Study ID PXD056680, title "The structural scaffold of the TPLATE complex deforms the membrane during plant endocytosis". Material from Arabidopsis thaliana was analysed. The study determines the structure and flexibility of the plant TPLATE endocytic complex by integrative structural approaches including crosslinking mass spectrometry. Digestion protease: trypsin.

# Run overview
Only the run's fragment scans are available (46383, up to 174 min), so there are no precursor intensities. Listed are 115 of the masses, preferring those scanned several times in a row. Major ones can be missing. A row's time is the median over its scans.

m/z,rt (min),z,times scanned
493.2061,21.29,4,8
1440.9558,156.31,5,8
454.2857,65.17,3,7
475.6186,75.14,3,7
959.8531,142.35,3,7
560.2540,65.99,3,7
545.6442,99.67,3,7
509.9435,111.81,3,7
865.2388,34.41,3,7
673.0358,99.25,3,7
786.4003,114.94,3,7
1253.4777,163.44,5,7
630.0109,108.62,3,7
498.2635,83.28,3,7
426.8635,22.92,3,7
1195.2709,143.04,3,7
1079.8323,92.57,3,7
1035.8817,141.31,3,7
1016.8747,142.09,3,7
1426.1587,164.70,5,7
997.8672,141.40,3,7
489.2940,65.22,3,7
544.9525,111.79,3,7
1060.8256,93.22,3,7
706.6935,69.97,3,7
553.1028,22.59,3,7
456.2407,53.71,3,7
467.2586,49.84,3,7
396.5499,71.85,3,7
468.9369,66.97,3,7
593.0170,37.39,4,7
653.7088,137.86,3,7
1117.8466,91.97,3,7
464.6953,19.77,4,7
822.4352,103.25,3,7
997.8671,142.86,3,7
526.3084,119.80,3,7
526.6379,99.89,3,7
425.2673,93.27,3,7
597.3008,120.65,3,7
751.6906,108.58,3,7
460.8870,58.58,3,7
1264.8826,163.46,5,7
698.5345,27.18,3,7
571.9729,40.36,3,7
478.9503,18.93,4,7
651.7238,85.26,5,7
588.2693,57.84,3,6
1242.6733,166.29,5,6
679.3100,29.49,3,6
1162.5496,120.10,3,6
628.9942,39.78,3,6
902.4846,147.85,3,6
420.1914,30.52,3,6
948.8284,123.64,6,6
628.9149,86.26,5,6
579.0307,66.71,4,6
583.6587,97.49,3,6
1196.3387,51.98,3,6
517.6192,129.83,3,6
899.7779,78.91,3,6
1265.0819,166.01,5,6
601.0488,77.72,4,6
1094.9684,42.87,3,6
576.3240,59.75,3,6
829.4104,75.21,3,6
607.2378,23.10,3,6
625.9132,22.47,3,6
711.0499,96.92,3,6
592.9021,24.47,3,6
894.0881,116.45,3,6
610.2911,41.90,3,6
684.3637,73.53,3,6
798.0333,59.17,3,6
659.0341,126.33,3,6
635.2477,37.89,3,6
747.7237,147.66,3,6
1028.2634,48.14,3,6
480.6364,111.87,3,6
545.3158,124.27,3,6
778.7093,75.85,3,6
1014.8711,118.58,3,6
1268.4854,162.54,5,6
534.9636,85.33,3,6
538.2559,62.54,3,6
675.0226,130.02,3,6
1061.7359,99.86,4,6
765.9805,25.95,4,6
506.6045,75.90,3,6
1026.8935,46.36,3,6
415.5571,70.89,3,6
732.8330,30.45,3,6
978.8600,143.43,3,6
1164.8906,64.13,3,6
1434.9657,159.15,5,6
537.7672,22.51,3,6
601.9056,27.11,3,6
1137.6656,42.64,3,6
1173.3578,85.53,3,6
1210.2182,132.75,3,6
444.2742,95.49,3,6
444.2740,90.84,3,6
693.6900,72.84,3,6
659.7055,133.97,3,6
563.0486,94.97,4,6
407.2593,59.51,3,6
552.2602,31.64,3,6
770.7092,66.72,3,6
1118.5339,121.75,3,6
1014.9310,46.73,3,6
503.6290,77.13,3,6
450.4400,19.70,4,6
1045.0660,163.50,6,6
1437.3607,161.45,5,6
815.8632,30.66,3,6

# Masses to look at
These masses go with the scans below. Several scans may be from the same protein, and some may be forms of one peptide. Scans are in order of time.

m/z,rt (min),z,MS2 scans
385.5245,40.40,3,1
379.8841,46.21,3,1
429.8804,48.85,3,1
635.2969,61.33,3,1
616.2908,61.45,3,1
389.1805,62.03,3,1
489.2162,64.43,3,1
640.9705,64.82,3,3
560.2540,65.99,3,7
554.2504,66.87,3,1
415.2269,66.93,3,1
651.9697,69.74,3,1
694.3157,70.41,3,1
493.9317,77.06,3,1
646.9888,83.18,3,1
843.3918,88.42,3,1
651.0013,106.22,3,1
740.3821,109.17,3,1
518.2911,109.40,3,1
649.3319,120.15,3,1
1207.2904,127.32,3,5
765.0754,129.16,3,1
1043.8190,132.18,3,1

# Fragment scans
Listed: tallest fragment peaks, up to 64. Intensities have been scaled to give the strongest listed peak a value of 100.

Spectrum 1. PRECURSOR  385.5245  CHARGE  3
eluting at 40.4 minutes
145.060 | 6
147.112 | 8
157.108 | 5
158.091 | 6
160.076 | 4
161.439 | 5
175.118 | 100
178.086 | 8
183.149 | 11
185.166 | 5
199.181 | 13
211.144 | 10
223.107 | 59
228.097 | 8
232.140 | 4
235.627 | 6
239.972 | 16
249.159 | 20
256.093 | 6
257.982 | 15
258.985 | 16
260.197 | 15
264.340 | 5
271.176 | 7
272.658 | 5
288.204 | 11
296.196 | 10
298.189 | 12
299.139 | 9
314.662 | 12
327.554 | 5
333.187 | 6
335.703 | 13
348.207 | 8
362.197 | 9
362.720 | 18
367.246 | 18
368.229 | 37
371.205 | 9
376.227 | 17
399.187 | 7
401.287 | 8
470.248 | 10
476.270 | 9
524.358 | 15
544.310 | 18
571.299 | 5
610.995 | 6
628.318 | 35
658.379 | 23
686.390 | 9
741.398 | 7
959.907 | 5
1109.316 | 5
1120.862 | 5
Possible sequences:
* SYYLGTHTGR: 0.99
From: Cullin-3A (CUL3A, Q9ZVH4) (or a close relative)
Fragment matches: [(157.11, "y1-H2O"), (158.09, "y1-NH3"), (175.12, "y1"), (223.11, "a2"), (232.14, "y2"), (235.63, "y4++"), (314.66, "y6++"), (333.19, "y3"), (362.20, "y7-H2O++"), (371.21, "y7++"), (470.25, "y4"), (571.30, "y5"), (628.32, "y6"), (741.40, "y7")]

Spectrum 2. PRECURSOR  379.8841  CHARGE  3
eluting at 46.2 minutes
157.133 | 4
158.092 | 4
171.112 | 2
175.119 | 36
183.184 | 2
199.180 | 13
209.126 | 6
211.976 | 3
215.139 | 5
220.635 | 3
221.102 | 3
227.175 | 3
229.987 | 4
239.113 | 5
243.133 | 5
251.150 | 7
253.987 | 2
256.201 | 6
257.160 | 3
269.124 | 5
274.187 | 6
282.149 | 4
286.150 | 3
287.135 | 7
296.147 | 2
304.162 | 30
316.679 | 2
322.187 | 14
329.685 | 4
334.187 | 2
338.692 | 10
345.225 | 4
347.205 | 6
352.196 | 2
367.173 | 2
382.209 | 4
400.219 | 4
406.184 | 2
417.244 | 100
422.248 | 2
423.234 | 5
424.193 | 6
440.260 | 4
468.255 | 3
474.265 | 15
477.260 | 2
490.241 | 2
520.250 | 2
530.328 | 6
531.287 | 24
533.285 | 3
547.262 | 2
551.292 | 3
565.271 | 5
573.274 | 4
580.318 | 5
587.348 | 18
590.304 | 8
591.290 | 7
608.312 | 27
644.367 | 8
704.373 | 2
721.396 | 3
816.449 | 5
Possible sequences:
* ALHTQGILER: 0.99
From: Methylthioribose-1-phosphate isomerase (At2g05830, Q9ZUG4)
Fragment matches: [(157.13, "a2"), (158.09, "y1-NH3"), (171.11, "internal GI"), (175.12, "y1"), (199.18, "internal IL-CO"), (209.13, "y3++"), (215.14, "internal LE-CO"), (221.10, "internal HT-H2O"), (227.18, "internal IL"), (239.11, "internal HT"), (243.13, "internal LE"), (251.15, "internal LH"), (286.15, "y2-H2O"), (287.14, "y2-NH3"), (296.15, "b6-NH3++"), (304.16, "y2"), (322.19, "b3"), (352.20, "b7-H2O++"), (367.17, "internal HTQ"), (400.22, "y3-NH3"), (417.24, "y3"), (423.23, "b4"), (424.19, "internal HTQG"), (468.26, "y8-H2O++"), (477.26, "y8++"), (530.33, "y4"), (533.29, "b5-H2O"), (551.29, "b5"), (580.32, "a6"), (587.35, "y5"), (590.30, "b6-H2O"), (591.29, "b6-NH3"), (608.31, "b6"), (704.37, "b7-NH3"), (721.40, "b7"), (816.45, "y7")]

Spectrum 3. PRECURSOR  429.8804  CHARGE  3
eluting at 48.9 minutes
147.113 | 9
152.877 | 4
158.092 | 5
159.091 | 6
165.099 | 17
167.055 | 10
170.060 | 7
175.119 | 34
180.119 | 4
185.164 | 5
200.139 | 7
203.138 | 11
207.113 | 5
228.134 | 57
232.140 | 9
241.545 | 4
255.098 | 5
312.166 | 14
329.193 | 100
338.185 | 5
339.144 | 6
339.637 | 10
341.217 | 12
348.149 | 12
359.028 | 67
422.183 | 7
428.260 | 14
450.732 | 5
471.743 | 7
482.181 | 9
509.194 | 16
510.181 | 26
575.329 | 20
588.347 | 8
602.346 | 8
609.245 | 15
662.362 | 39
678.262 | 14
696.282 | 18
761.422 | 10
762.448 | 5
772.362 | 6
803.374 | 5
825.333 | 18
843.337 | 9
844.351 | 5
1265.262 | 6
Possible sequences:
* QC(+57.02)THVSFVPGR: 0.99
From: AT5g35440/MOK9_2 (NOT10, Q93ZI7)
Fragment matches: [(158.09, "y1-NH3"), (165.10, "y3++"), (175.12, "y1"), (232.14, "y2"), (255.10, "b4-H2O++"), (312.17, "y3-NH3"), (329.19, "y3"), (348.15, "b6-H2O++"), (428.26, "y4"), (509.19, "b4-H2O"), (575.33, "y5"), (609.25, "b5-NH3"), (662.36, "y6"), (696.28, "b6-NH3"), (761.42, "y7"), (843.34, "b7-NH3")]

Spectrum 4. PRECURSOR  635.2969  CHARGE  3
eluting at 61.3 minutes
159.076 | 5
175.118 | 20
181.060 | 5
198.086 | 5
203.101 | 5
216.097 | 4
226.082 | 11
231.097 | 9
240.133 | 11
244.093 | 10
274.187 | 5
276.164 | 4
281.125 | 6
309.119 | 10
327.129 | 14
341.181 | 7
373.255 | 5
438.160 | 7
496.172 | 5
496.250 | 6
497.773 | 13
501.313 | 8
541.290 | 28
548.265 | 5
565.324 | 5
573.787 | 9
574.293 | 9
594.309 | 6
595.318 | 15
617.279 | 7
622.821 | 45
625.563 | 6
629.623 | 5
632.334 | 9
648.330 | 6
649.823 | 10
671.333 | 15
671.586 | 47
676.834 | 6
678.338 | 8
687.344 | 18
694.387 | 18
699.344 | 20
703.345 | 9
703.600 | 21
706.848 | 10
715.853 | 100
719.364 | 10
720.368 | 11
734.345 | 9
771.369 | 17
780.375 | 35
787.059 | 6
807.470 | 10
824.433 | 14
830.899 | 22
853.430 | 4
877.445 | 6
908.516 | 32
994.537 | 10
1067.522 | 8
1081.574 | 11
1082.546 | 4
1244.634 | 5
Possible sequences:
* ENTEGEYSGLEH(+57.02)QVVR: 0.60
* ENTEGEYSGLE(+57.02)HQVVR: 0.15
From: Isocitrate dehydrogenase [NAD] catalytic subunit 5, mitochondrial (IDH5, Q945K7), if the peptide is right
Fragment matches (best match): [(175.12, "y1"), (203.10, "internal TE-CO"), (216.10, "a2"), (226.08, "b2-H2O"), (231.10, "internal TE"), (244.09, "b2"), (274.19, "y2"), (327.13, "b3-H2O"), (373.26, "y3"), (497.77, "y8++"), (501.31, "y4"), (541.29, "y9++"), (622.82, "y10++"), (629.62, "p-NH3+++"), (678.34, "y11-H2O++"), (687.34, "y11++"), (706.85, "y12-H2O++"), (715.85, "y12++"), (771.37, "y13-H2O++"), (780.38, "y13++"), (824.43, "y6"), (830.90, "y14++"), (994.54, "y8"), (1081.57, "y9"), (1244.63, "y10")]

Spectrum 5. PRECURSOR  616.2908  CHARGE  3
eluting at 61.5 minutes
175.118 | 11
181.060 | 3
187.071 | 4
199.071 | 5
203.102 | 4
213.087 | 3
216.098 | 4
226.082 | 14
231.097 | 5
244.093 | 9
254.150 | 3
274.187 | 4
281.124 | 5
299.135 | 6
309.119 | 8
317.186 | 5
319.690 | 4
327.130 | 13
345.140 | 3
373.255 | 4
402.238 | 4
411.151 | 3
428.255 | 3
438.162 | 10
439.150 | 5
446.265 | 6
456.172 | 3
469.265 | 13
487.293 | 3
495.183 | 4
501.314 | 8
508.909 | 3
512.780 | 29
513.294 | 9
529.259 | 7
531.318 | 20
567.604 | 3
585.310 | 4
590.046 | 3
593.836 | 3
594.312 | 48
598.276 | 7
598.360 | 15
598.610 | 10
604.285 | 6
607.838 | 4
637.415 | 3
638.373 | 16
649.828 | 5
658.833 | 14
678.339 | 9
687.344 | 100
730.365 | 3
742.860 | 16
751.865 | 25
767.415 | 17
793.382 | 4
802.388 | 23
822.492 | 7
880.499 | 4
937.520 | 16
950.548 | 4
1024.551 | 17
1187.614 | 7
Possible sequences:
* ENTEGEYSGLEHQVVR: 0.99
From: Isocitrate dehydrogenase [NAD] catalytic subunit 5, mitochondrial (IDH5, Q945K7)
Fragment matches: [(175.12, "y1"), (187.07, "internal EG"), (203.10, "internal TE-CO"), (213.09, "internal TE-H2O"), (216.10, "a2"), (226.08, "b2-H2O"), (231.10, "internal TE"), (244.09, "b2"), (274.19, "y2"), (319.69, "y5++"), (327.13, "b3-H2O"), (345.14, "b3"), (373.26, "y3"), (456.17, "b4-H2O"), (469.27, "y8++"), (501.31, "y4"), (512.78, "y9++"), (585.31, "y10-H2O++"), (594.31, "y10++"), (638.37, "y5"), (649.83, "y11-H2O++"), (658.83, "y11++"), (678.34, "y12-H2O++"), (687.34, "y12++"), (742.86, "y13-H2O++"), (751.87, "y13++"), (767.42, "y6"), (793.38, "y14-H2O++"), (802.39, "y14++"), (880.50, "y7"), (937.52, "y8"), (1024.55, "y9"), (1187.61, "y10")]

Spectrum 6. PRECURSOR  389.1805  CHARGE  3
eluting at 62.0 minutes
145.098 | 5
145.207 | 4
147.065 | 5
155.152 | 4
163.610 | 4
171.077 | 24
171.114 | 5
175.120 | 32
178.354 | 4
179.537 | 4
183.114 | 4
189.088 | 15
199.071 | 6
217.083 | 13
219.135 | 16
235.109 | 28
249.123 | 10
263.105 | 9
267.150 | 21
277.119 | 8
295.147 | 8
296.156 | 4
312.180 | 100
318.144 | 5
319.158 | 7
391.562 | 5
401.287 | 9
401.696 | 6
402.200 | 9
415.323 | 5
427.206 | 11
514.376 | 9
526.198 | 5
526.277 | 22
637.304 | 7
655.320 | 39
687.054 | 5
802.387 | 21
Possible sequences:
* TDFFEVDHR: 0.99
From: hypothetical protein (AXX17_At5g56720, A0A178UDG0)
Fragment matches: [(175.12, "y1"), (189.09, "a2"), (199.07, "b2-H2O"), (217.08, "b2"), (235.11, "internal DF-CO"), (249.12, "internal FE-CO"), (263.11, "internal DF"), (267.15, "internal FF-CO"), (277.12, "internal FE"), (295.15, "internal FF"), (312.18, "y2"), (319.16, "y5-H2O++"), (401.70, "y6++"), (427.21, "y3"), (526.28, "y4"), (637.30, "y5-H2O"), (655.32, "y5"), (802.39, "y6")]

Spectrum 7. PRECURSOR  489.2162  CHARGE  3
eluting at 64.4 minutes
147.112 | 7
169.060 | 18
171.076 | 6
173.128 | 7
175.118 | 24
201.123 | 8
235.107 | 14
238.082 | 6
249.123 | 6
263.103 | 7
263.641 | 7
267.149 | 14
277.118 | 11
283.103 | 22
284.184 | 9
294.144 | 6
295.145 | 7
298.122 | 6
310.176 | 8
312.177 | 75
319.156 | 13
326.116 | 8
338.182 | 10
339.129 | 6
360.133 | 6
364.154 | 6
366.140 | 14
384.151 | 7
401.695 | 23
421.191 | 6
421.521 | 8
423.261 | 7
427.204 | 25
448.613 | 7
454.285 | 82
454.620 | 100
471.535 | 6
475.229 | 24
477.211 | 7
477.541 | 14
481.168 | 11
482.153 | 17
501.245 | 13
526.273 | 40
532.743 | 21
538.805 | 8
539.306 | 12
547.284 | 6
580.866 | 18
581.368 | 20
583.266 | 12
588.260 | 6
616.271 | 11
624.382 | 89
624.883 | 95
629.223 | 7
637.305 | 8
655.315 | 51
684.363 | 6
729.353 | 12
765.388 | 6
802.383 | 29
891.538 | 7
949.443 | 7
Relative to scan 6, this peptide measures about 300.11 Da heavier. The peaks in common include scan 6's y1, y2, y3, y4, y5, y6 and y6++.
Possible sequences:
* EGNTDFFEVDHR: 0.99
From: hypothetical protein (AXX17_At5g56720, A0A178UDG0)
Fragment matches: [(169.06, "b2-H2O"), (175.12, "y1"), (263.64, "y4++"), (283.10, "b3-H2O"), (312.18, "y2"), (319.16, "y5-H2O++"), (384.15, "b4-H2O"), (401.70, "y6++"), (427.20, "y3"), (475.23, "y7++"), (526.27, "y4"), (532.74, "y8++"), (583.27, "y9++"), (637.31, "y5-H2O"), (655.32, "y5"), (802.38, "y6"), (949.44, "y7")]

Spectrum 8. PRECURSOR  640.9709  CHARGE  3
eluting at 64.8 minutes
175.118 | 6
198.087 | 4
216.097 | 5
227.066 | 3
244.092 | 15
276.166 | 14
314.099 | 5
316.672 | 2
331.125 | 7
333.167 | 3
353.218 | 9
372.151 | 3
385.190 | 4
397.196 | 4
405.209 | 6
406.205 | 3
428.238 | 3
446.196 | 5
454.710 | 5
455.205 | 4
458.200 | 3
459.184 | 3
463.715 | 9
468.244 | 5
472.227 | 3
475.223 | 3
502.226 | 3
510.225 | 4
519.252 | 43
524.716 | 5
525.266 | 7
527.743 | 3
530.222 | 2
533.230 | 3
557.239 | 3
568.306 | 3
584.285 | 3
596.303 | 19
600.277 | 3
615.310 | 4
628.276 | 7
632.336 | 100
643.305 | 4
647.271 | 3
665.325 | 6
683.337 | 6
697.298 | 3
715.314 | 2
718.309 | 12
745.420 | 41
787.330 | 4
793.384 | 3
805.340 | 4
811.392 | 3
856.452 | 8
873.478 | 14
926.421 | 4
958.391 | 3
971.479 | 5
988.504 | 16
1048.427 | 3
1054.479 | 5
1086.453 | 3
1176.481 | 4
Possible sequences:
* TQETLEEGC(+57.02)QLIDKAW: 0.85
From: Succinate dehydrogenase [ubiquinone] flavoprotein subunit 1, mitochondrial (SDH1-1, O82663)
Fragment matches: [(316.67, "y5++"), (428.24, "y7-H2O++"), (502.23, "y4-NH3"), (519.25, "y4"), (615.31, "y5-NH3"), (632.34, "y5"), (745.42, "y6"), (856.45, "y7-NH3"), (873.48, "y7"), (1048.43, "b9"), (1176.48, "b10")]

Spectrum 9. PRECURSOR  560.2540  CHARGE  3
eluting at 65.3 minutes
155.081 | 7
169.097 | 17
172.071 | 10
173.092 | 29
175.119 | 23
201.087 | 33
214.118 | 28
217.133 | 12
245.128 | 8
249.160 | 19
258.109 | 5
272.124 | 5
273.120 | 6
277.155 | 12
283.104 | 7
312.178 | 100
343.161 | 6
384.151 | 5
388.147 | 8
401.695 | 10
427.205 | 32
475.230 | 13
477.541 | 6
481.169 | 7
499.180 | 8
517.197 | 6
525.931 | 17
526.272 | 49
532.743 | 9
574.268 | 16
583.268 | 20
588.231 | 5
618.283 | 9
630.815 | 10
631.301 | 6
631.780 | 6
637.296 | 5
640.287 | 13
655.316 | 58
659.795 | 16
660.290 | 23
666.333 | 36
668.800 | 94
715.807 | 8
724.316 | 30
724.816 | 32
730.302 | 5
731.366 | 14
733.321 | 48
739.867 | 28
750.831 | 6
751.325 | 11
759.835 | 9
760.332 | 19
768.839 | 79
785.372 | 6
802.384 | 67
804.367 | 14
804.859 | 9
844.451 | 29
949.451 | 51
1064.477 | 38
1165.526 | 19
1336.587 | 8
Compared with scan 7, this peptide measures about 213.11 Da heavier. Recurring here: scan 7's y4, y5, y6, y6++, y7, y7++, y8++ and y9++.
Possible sequences:
* AAAEGNTDFFEVDHR: 0.99
From: hypothetical protein (AXX17_At5g56720, A0A178UDG0)
Fragment matches: [(172.07, "internal GN"), (173.09, "internal AE-CO"), (175.12, "y1"), (201.09, "internal AE"), (214.12, "b3"), (258.11, "internal AEG"), (272.12, "internal AAE"), (273.12, "internal GNT"), (312.18, "y2"), (343.16, "b4"), (388.15, "internal GNTD"), (401.70, "y6++"), (427.21, "y3"), (475.23, "y7++"), (526.27, "y4"), (532.74, "y8++"), (583.27, "y9++"), (631.78, "y10-NH3++"), (640.29, "y10++"), (655.32, "y5"), (659.80, "y11-H2O++"), (660.29, "y11-NH3++"), (668.80, "y11++"), (724.32, "y12-H2O++"), (724.82, "y12-H2O++ iso1"), (730.30, "b8"), (733.32, "y12++"), (759.84, "y13-H2O++"), (760.33, "y13-NH3++"), (768.84, "y13++"), (802.38, "y6"), (949.45, "y7"), (1064.48, "y8"), (1165.53, "y9"), (1336.59, "y11")]

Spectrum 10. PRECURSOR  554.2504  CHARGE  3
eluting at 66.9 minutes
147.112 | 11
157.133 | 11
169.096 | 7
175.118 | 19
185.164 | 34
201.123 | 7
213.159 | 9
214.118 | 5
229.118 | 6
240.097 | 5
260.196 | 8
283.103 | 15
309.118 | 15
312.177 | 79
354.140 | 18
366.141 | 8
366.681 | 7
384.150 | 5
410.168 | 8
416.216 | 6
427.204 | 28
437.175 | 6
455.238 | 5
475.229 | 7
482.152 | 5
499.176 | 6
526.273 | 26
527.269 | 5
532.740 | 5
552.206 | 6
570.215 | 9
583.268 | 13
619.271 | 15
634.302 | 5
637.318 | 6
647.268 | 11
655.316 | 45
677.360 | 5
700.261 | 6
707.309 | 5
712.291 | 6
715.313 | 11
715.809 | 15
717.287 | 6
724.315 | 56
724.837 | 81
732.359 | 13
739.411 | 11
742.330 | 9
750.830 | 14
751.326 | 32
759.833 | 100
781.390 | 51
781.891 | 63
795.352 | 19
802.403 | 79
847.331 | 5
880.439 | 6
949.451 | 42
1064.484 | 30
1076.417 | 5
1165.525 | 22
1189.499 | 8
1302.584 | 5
Against scan 9, this peptide measures about 18.01 Da lighter. The peaks in common include scan 9's y4, y5, y7, y7++, y8, y8++, y9 and y9++. Shifted by that mass, divided by the ion's charge: scan 9's b8 to 712.29, y12++ to 724.32, y13++ to 759.83.
Possible sequences:
* AAAE(-18.01)GNTDFFEVDHR: 0.85
From: hypothetical protein (AXX17_At5g56720, A0A178UDG0)
Fragment matches: [(175.12, "y1"), (201.12, "internal EV-CO"), (214.12, "b3"), (229.12, "internal EV"), (240.10, "internal AE(-18.01)G"), (283.10, "internal E(-18.01)GN"), (312.18, "y2"), (354.14, "internal AE(-18.01)GN"), (384.15, "internal E(-18.01)GNT"), (410.17, "internal DFF"), (427.20, "y3"), (475.23, "y7++"), (526.27, "y4"), (532.74, "y8++"), (583.27, "y9++"), (655.32, "y5"), (712.29, "b8"), (715.31, "y12-H2O++"), (715.81, "y12-H2O++ iso1"), (724.32, "y12++"), (750.83, "y13-H2O++"), (751.33, "y13-NH3++"), (759.83, "y13++"), (795.35, "y14++"), (949.45, "y7"), (1064.48, "y8"), (1165.53, "y9")]

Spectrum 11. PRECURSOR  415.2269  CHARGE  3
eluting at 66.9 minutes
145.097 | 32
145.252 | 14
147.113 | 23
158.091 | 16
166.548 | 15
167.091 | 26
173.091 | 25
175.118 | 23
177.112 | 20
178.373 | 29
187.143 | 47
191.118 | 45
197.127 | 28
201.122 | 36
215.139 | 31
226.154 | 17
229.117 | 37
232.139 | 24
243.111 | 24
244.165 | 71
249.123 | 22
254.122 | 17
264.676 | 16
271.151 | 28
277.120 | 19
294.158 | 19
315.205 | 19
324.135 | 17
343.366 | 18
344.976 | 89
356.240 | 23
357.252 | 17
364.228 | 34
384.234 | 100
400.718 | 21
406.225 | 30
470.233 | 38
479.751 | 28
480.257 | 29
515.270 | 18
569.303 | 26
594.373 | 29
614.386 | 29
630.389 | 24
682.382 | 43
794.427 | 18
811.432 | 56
Possible sequences:
* LTAFELVH(+57.02)EK: 0.60
* LTAFELVHE(+57.02)K: 0.10
From: Methylthioribose-1-phosphate isomerase (At2g05830, Q9ZUG4), if the peptide is right
Fragment matches (best match): [(147.11, "y1"), (187.14, "a2"), (197.13, "b2-H2O"), (215.14, "b2"), (406.23, "y6++"), (470.23, "y3"), (479.75, "y7++"), (480.26, "y7++ iso1"), (515.27, "y8++"), (569.30, "y4"), (682.38, "y5"), (811.43, "y6")]

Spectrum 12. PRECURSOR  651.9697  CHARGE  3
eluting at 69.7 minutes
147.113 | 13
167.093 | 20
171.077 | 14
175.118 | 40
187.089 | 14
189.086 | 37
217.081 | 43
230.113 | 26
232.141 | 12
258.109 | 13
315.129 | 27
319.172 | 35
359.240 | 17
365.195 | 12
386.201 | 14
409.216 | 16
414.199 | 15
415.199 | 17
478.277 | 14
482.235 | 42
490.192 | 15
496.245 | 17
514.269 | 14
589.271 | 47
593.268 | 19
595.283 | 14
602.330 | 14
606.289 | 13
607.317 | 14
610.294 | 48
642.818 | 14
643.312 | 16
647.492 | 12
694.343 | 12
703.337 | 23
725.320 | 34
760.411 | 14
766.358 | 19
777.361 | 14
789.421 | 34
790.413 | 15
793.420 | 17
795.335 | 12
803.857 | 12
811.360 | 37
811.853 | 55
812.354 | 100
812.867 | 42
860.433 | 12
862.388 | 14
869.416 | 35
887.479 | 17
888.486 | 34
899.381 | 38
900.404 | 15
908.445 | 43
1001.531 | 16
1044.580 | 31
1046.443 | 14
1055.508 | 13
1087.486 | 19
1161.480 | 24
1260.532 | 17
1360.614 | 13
Possible sequences:
* SEIAGHVVDFSSDQYGSR: 0.99
From: hypothetical protein (AT9943_LOCUS7998, A0A7G2EG09)
Fragment matches: [(175.12, "y1"), (189.09, "a2"), (217.08, "b2"), (319.17, "y3"), (365.20, "internal AGHV"), (482.24, "y4"), (593.27, "y5-NH3"), (595.28, "b6"), (606.29, "b12-H2O++"), (610.29, "y5"), (694.34, "b7"), (725.32, "y6"), (777.36, "y14++"), (793.42, "b8"), (795.34, "y7-NH3"), (803.86, "y15-H2O++"), (812.35, "y7"), (812.87, "y15++"), (869.42, "y16++"), (899.38, "y8"), (908.45, "b9"), (1046.44, "y9"), (1055.51, "b10"), (1161.48, "y10"), (1260.53, "y11")]

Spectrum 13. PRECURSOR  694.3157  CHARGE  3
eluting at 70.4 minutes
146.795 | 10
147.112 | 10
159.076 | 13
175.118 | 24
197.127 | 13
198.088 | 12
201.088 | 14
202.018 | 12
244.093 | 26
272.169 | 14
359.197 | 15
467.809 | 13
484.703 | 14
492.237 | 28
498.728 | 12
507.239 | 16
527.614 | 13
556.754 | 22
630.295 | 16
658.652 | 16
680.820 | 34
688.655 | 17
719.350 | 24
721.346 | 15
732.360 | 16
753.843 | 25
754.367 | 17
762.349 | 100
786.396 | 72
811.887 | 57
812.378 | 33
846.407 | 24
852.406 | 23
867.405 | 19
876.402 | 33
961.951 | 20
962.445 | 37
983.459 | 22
Possible sequences:
* ASGNEVYTFEHNLSNNER: 0.99
From: DExH-box ATP-dependent RNA helicase DExH6 (HVT1, F4INY4)
Fragment matches: [(159.08, "b2"), (175.12, "y1"), (198.09, "b3-H2O"), (244.09, "internal NE"), (492.24, "y8++"), (556.75, "y9++"), (630.30, "y10++"), (680.82, "y11++"), (732.36, "y6"), (753.84, "y12-NH3++"), (762.35, "y12++"), (811.89, "y13++"), (846.41, "y7"), (867.41, "y14-H2O++"), (876.40, "y14++"), (961.95, "y16++"), (962.45, "y16++ iso1"), (983.46, "y8")]

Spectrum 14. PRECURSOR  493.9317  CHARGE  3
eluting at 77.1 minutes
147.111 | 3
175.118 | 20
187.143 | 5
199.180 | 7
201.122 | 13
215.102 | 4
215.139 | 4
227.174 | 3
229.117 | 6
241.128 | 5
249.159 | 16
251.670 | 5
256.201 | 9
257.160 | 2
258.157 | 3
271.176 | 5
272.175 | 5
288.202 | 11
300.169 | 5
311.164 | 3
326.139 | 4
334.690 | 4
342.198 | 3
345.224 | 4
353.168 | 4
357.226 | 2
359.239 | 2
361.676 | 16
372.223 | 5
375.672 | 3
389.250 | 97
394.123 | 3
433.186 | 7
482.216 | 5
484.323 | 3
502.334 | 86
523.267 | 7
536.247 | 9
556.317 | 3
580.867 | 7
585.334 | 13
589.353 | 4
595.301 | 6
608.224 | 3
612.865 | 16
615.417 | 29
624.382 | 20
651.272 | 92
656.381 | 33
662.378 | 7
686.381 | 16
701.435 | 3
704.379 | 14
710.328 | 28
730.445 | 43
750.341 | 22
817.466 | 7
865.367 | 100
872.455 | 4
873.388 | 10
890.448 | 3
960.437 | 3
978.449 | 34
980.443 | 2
Possible sequences:
* TRYDDVDLITIR: 0.99
From: Isocitrate dehydrogenase [NAD] catalytic subunit 5, mitochondrial (IDH5, Q945K7) (or a close relative)
Fragment matches: [(175.12, "y1"), (187.14, "internal IT-CO"), (199.18, "internal LI-CO"), (201.12, "internal DL-CO"), (215.10, "internal DV"), (215.14, "internal IT"), (227.17, "internal LI"), (229.12, "internal DL"), (241.13, "b2-NH3"), (251.67, "y4++"), (258.16, "b2"), (271.18, "y2-NH3"), (288.20, "y2"), (326.14, "b5++"), (342.20, "internal DLI"), (372.22, "y3-NH3"), (375.67, "b6++"), (389.25, "y3"), (394.12, "internal YDD"), (433.19, "b7++"), (484.32, "y4-H2O"), (502.33, "y4"), (536.25, "b4"), (615.42, "y5"), (651.27, "b5"), (730.45, "y6"), (750.34, "b6"), (865.37, "b7"), (960.44, "b8-H2O"), (978.45, "b8")]

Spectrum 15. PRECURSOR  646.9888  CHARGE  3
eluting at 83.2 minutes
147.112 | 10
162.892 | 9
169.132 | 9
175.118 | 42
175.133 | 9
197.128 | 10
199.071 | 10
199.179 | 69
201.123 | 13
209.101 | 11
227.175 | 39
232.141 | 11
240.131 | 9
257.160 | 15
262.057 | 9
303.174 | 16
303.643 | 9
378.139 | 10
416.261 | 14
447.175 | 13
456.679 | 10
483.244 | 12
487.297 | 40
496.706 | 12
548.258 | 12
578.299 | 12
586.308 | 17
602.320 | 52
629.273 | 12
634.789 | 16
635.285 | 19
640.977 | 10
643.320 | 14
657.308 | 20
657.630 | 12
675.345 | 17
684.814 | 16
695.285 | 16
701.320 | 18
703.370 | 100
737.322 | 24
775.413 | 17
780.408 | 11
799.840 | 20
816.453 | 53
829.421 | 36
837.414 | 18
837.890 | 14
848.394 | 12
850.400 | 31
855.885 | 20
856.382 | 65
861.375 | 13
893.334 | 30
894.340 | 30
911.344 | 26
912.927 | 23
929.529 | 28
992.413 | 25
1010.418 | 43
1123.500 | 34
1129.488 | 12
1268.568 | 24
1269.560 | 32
Possible sequences:
* AHENQDESVLLTDALAGR: 0.99
From: Zinc finger CCCH domain-containing protein 44 (At3g51120, Q9SD34)
Fragment matches: [(175.12, "y1"), (199.18, "internal LL-CO"), (209.10, "b2"), (227.18, "internal LL"), (232.14, "y2"), (303.17, "y3"), (416.26, "y4"), (447.18, "b8-H2O++"), (487.30, "y5"), (496.71, "b9-H2O++"), (602.32, "y6"), (640.98, "p-H2O+++"), (695.29, "b6"), (703.37, "y7"), (816.45, "y8"), (893.33, "b8-H2O"), (894.34, "b8-NH3"), (911.34, "b8"), (929.53, "y9"), (992.41, "b9-H2O"), (1010.42, "b9"), (1123.50, "b10")]

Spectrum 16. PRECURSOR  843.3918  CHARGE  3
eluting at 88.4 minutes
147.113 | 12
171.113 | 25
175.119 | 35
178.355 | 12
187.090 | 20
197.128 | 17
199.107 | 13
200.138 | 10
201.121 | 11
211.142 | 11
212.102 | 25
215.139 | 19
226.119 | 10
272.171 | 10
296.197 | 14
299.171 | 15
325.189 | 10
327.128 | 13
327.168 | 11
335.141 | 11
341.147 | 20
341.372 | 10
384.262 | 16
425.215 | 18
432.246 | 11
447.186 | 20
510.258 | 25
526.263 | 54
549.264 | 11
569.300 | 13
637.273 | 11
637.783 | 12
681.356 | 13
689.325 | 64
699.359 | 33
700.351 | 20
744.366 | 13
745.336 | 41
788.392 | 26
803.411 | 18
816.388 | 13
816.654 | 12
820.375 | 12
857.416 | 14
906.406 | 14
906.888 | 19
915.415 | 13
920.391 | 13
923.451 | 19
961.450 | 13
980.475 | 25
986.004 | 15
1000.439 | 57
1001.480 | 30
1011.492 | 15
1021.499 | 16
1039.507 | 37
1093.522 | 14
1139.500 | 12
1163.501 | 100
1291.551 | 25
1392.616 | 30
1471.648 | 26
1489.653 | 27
Possible sequences:
* LGLGATADPNEPTQYD(-18.01)DVYTSYR: 0.45
* LGLGATADPNEPTQYDD(-18.01)VYTSYR: 0.45
From: SUPPRESSOR-OF-WHITE-APRICOT/SURP RNA-binding domain containing protein 1 (SWAP1, O49570)
Fragment matches (best match): [(171.11, "b2"), (175.12, "y1"), (199.11, "internal PT"), (212.10, "internal PN"), (299.17, "internal GLGA"), (327.13, "internal DPN"), (327.17, "internal PTQ"), (341.15, "internal PNE"), (425.22, "y3"), (526.26, "y4"), (637.27, "y10-H2O++"), (681.36, "b8-H2O"), (689.33, "y5"), (699.36, "b8"), (745.34, "y12++"), (788.39, "y6"), (906.41, "y15-H2O++"), (906.89, "y15-NH3++"), (915.42, "y15++"), (1000.44, "y8"), (1021.50, "b11-H2O"), (1039.51, "b11"), (1163.50, "y9"), (1291.55, "y10"), (1392.62, "y11"), (1471.65, "y12-H2O"), (1489.65, "y12")]

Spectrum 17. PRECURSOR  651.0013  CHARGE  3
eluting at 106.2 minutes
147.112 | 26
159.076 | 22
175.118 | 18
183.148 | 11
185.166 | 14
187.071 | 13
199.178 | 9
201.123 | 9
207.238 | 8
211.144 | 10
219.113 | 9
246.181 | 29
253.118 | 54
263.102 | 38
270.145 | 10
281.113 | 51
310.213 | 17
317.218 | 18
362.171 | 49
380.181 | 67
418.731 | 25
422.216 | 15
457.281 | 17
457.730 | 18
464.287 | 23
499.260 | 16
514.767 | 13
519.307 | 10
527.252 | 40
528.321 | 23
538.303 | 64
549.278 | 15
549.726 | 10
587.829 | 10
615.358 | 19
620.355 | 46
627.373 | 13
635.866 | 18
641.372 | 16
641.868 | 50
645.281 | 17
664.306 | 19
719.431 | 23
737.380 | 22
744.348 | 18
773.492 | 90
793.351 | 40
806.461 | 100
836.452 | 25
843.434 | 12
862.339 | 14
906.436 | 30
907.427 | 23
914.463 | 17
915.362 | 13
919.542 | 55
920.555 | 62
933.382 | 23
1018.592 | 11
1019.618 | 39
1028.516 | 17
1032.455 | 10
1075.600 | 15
Possible sequences:
* DASSLSDDAAVLSVTSTLAK: 0.90
From: AT5g35440/MOK9_2 (NOT10, Q93ZI7)
Fragment matches: [(147.11, "y1"), (159.08, "a2"), (187.07, "b2"), (201.12, "y2-NH3"), (519.31, "y5"), (620.36, "y6"), (719.43, "y7"), (806.46, "y8"), (862.34, "b9"), (915.36, "b10-H2O"), (919.54, "y9"), (933.38, "b10"), (1032.46, "b11")]

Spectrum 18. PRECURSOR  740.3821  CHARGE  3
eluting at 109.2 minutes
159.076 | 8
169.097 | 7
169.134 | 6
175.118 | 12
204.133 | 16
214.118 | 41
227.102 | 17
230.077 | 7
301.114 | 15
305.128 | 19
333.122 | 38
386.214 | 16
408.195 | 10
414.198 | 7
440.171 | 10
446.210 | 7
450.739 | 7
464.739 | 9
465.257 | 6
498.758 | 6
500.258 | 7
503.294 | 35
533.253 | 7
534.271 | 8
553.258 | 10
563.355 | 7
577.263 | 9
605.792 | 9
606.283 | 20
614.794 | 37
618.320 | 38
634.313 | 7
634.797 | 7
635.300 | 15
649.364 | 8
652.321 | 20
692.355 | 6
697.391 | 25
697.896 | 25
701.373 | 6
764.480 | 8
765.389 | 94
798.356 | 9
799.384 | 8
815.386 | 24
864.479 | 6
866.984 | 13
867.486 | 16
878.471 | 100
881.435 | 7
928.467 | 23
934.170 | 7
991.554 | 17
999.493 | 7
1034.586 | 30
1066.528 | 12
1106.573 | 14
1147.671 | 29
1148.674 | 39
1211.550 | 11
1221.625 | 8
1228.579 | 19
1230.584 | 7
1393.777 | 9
Possible sequences:
* (+43.01)-QMHIVYLANDILFDSLQR: 0.65
From: SUPPRESSOR-OF-WHITE-APRICOT/SURP RNA-binding domain containing protein 1 (SWAP1, O49570), if the peptide is right
Fragment matches: [(175.12, "y1"), (230.08, "internal ND"), (301.11, "internal AND"), (408.20, "b6++"), (414.20, "internal LAND"), (440.17, "b3"), (464.74, "b7++"), (500.26, "b8++"), (503.29, "y4"), (553.26, "b4"), (605.79, "b10-H2O++"), (606.28, "b10-NH3++"), (614.79, "b10++"), (618.32, "y5"), (634.31, "b5-H2O"), (635.30, "b5-NH3"), (652.32, "b5"), (765.39, "y6"), (798.36, "b6-NH3"), (815.39, "b6"), (878.47, "y7"), (928.47, "b7"), (991.55, "y8"), (999.49, "b8"), (1106.57, "y9"), (1211.55, "b10-NH3"), (1228.58, "b10")]

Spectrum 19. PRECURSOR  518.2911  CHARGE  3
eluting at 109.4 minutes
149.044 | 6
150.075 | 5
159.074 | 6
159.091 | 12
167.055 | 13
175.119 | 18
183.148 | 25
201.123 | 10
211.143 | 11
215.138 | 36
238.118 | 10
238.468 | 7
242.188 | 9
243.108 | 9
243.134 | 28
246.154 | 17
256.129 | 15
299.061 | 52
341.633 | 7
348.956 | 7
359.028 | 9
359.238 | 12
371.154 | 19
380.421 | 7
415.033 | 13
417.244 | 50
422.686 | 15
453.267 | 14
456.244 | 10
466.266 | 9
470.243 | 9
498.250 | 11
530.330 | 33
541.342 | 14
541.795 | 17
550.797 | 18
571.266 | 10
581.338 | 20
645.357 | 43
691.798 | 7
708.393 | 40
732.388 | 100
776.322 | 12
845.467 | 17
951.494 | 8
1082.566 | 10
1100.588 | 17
Possible sequences:
* IEPIPSALSDIIER: 0.99
From: F10B6.11 (Q9LQV9)
Fragment matches: [(159.07, "internal SA"), (175.12, "y1"), (183.15, "internal PI-CO"), (201.12, "internal LS"), (211.14, "internal PI"), (215.14, "a2"), (238.12, "internal PSA-H2O"), (243.13, "b2"), (256.13, "internal PSA"), (417.24, "y3"), (453.27, "b4"), (456.24, "internal PSALS"), (466.27, "internal PIPSA"), (530.33, "y4"), (541.80, "y10-H2O++"), (550.80, "y10++"), (645.36, "y5"), (708.39, "b7"), (732.39, "y6"), (845.47, "y7"), (1082.57, "y10-H2O"), (1100.59, "y10")]

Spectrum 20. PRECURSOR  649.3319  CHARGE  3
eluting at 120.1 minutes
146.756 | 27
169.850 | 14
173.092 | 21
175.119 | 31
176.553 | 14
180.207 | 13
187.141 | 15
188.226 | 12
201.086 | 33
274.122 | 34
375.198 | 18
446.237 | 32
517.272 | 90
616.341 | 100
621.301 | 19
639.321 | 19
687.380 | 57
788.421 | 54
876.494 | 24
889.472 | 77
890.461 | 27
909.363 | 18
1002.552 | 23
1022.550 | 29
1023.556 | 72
Possible sequences:
* AENSDLNSLITTAVAAAER: 0.99
From: Nuclear pore complex protein NUP133 (NUP133, F4IGA5)
Fragment matches: [(173.09, "a2"), (175.12, "y1"), (201.09, "b2"), (375.20, "y3"), (446.24, "y4"), (517.27, "y5"), (616.34, "y6"), (687.38, "y7"), (788.42, "y8"), (889.47, "y9"), (1002.55, "y10")]

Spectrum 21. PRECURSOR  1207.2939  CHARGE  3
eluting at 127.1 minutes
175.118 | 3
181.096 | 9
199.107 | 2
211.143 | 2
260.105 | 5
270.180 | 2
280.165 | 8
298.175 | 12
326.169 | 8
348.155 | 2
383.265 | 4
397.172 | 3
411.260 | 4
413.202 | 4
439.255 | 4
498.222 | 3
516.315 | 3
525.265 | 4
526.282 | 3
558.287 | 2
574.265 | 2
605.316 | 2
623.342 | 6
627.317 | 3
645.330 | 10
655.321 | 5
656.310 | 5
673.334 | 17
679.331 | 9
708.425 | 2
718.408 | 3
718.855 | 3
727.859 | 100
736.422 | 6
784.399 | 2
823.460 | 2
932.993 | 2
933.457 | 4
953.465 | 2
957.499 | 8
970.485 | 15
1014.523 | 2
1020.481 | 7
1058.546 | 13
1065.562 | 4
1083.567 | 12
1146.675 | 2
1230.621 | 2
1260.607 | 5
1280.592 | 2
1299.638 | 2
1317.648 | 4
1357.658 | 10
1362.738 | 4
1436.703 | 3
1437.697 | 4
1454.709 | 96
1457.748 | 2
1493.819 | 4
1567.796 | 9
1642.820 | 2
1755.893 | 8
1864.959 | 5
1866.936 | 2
Possible sequences:
* MQIGSGVPYSPLSPLDIPTVIPPSDTPQSEVLER: 0.99
From: SUPPRESSOR-OF-WHITE-APRICOT/SURP RNA-binding domain containing protein 1 (SWAP1, O49570)
Fragment matches: [(175.12, "y1"), (181.10, "internal PT-H2O"), (199.11, "internal PT"), (211.14, "internal PL"), (260.11, "b2"), (280.17, "internal SPL-H2O"), (298.18, "internal SPL"), (326.17, "internal PLD"), (348.16, "internal PYS"), (397.17, "internal PPSD"), (411.26, "internal LSPL"), (413.20, "internal SPLD"), (439.26, "internal PLDI"), (498.22, "internal PPSDT"), (516.32, "y4"), (558.29, "internal PYSPL"), (574.27, "b6"), (623.34, "internal PLSPLD"), (655.32, "b7-H2O"), (656.31, "b7-NH3"), (673.33, "b7"), (679.33, "y12++"), (718.86, "y13-H2O++"), (727.86, "y13++"), (784.40, "y14++"), (932.99, "y17++"), (933.46, "b9"), (957.50, "y8"), (1020.48, "b10"), (1058.55, "y9"), (1230.62, "b12"), (1260.61, "y11"), (1299.64, "b13-H2O"), (1317.65, "b13"), (1357.66, "y12"), (1436.70, "y13-H2O"), (1437.70, "y13-NH3"), (1454.71, "y13"), (1567.80, "y14"), (1642.82, "b16"), (1755.89, "b17"), (1864.96, "y17")]

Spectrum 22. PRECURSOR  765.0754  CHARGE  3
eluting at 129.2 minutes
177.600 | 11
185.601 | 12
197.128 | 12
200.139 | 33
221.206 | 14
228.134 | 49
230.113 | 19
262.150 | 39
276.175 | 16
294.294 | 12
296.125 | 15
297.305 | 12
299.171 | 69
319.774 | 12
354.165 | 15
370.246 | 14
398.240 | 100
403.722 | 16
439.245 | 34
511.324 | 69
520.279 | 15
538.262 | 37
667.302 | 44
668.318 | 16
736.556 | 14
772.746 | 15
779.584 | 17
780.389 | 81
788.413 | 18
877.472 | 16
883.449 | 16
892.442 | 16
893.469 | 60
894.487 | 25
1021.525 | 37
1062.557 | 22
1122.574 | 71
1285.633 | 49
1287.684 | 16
Possible sequences:
* (+57.02)-VAAVLPESALYTQLLEFESR: 0.70
From: At3g01890 (SWP73A, Q147F4), if the peptide is right
Fragment matches: [(200.14, "a2"), (228.13, "b2"), (230.11, "internal TQ"), (262.15, "y2"), (299.17, "b3"), (370.25, "a4"), (398.24, "b4"), (511.32, "b5"), (538.26, "y4"), (667.30, "y5"), (780.39, "y6"), (877.47, "b9-H2O"), (893.47, "y7"), (1021.53, "y8"), (1122.57, "y9"), (1285.63, "y10")]

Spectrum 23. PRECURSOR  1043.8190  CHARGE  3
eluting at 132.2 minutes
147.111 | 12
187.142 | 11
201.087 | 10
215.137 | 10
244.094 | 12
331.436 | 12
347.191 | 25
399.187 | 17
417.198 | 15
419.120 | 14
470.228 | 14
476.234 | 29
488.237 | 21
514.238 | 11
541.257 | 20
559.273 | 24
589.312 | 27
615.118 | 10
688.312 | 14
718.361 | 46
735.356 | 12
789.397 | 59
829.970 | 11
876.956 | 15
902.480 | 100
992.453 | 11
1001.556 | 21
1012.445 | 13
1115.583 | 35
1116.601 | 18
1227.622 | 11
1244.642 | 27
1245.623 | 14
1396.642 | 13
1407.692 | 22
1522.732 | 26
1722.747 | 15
Possible sequences:
* SDLTAAESSLC(+57.02)EETLDYENVLAEIEAEK: 0.99
From: AT5g35440/MOK9_2 (NOT10, Q93ZI7)
Fragment matches: [(147.11, "y1"), (187.14, "internal LT-CO"), (201.09, "internal AE"), (215.14, "internal LT"), (244.09, "internal EN"), (347.19, "y3"), (399.19, "b4-H2O"), (417.20, "b4"), (419.12, "internal C(+57.02)EE"), (470.23, "b5-H2O"), (476.23, "y4"), (488.24, "b5"), (541.26, "b6-H2O"), (559.27, "b6"), (589.31, "y5"), (688.31, "b7"), (718.36, "y6"), (789.40, "y7"), (902.48, "y8"), (1001.56, "y9"), (1115.58, "y10"), (1227.62, "y11-NH3"), (1244.64, "y11"), (1407.69, "y12"), (1522.73, "y13"), (1722.75, "b16")]

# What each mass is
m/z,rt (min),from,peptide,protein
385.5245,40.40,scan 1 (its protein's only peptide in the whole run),SYYLGTHTGR,CUL3A (or a close relative) (rests on one peptide)
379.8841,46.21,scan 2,ALHTQGILER,At2g05830
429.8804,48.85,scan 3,QC(+57.02)THVSFVPGR,NOT10
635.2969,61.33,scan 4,ENTEGEYSGLEH(+57.02)QVVR (uncertain),"IDH5, if the peptide is right"
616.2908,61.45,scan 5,ENTEGEYSGLEHQVVR,IDH5
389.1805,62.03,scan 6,TDFFEVDHR,hypothetical protein (A0A178UDG0)
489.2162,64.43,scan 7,EGNTDFFEVDHR,hypothetical protein (A0A178UDG0)
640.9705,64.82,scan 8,TQETLEEGC(+57.02)QLIDKAW,SDH1-1
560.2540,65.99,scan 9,AAAEGNTDFFEVDHR,hypothetical protein (A0A178UDG0)
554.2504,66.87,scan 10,AAAE(-18.01)GNTDFFEVDHR,hypothetical protein (A0A178UDG0)
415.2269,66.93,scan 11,LTAFELVH(+57.02)EK (uncertain),"At2g05830, if the peptide is right"
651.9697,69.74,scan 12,SEIAGHVVDFSSDQYGSR,hypothetical protein (A0A7G2EG09)
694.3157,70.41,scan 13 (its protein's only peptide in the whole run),ASGNEVYTFEHNLSNNER,HVT1 (rests on one peptide)
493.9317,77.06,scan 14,TRYDDVDLITIR,IDH5 (or a close relative)
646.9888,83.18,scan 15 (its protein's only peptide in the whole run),AHENQDESVLLTDALAGR,At3g51120 (rests on one peptide)
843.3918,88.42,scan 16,LGLGATADPNEPTQYD(-18.01)DVYTSYR (site uncertain),SWAP1
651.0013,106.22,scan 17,DASSLSDDAAVLSVTSTLAK,NOT10
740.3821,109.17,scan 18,(+43.01)-QMHIVYLANDILFDSLQR (uncertain),"SWAP1, if the peptide is right"
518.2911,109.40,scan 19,IEPIPSALSDIIER,F10B6.11 (Q9LQV9)
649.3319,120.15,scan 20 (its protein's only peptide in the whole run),AENSDLNSLITTAVAAAER,NUP133 (rests on one peptide)
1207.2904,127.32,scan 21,MQIGSGVPYSPLSPLDIPTVIPPSDTPQSEVLER,SWAP1
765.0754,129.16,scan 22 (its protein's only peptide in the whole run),(+57.02)-VAAVLPESALYTQLLEFESR (uncertain),"SWP73A, if the peptide is right (rests on one peptide)"
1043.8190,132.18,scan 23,SDLTAAESSLC(+57.02)EETLDYENVLAEIEAEK,NOT10

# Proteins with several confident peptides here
- Scans 3, 17 and 23: 3 peptides of AT5g35440/MOK9_2 (NOT10, Q93ZI7). These scans cover residues 14-33, 233-260 and 770-780 of its 786 residues.
- Scans 5 and 14: 2 peptides of Isocitrate dehydrogenase [NAD] catalytic subunit 5, mitochondrial (IDH5, Q945K7). These scans cover residues 147-174 of its 374 residues. 1 of the peptides could also come from a close relative. Scan 4 may belong here too.
- Scans 6, 7, 9 and 10: 3 peptides of hypothetical protein (AXX17_At5g56720, A0A178UDG0). These scans cover residues 623-637 of its 646 residues.
- Scans 16 and 21: 2 peptides of SUPPRESSOR-OF-WHITE-APRICOT/SURP RNA-binding domain containing protein 1 (SWAP1, O49570). These scans cover residues 506-539 and 610-632 of its 650 residues. Scan 18 may belong here too.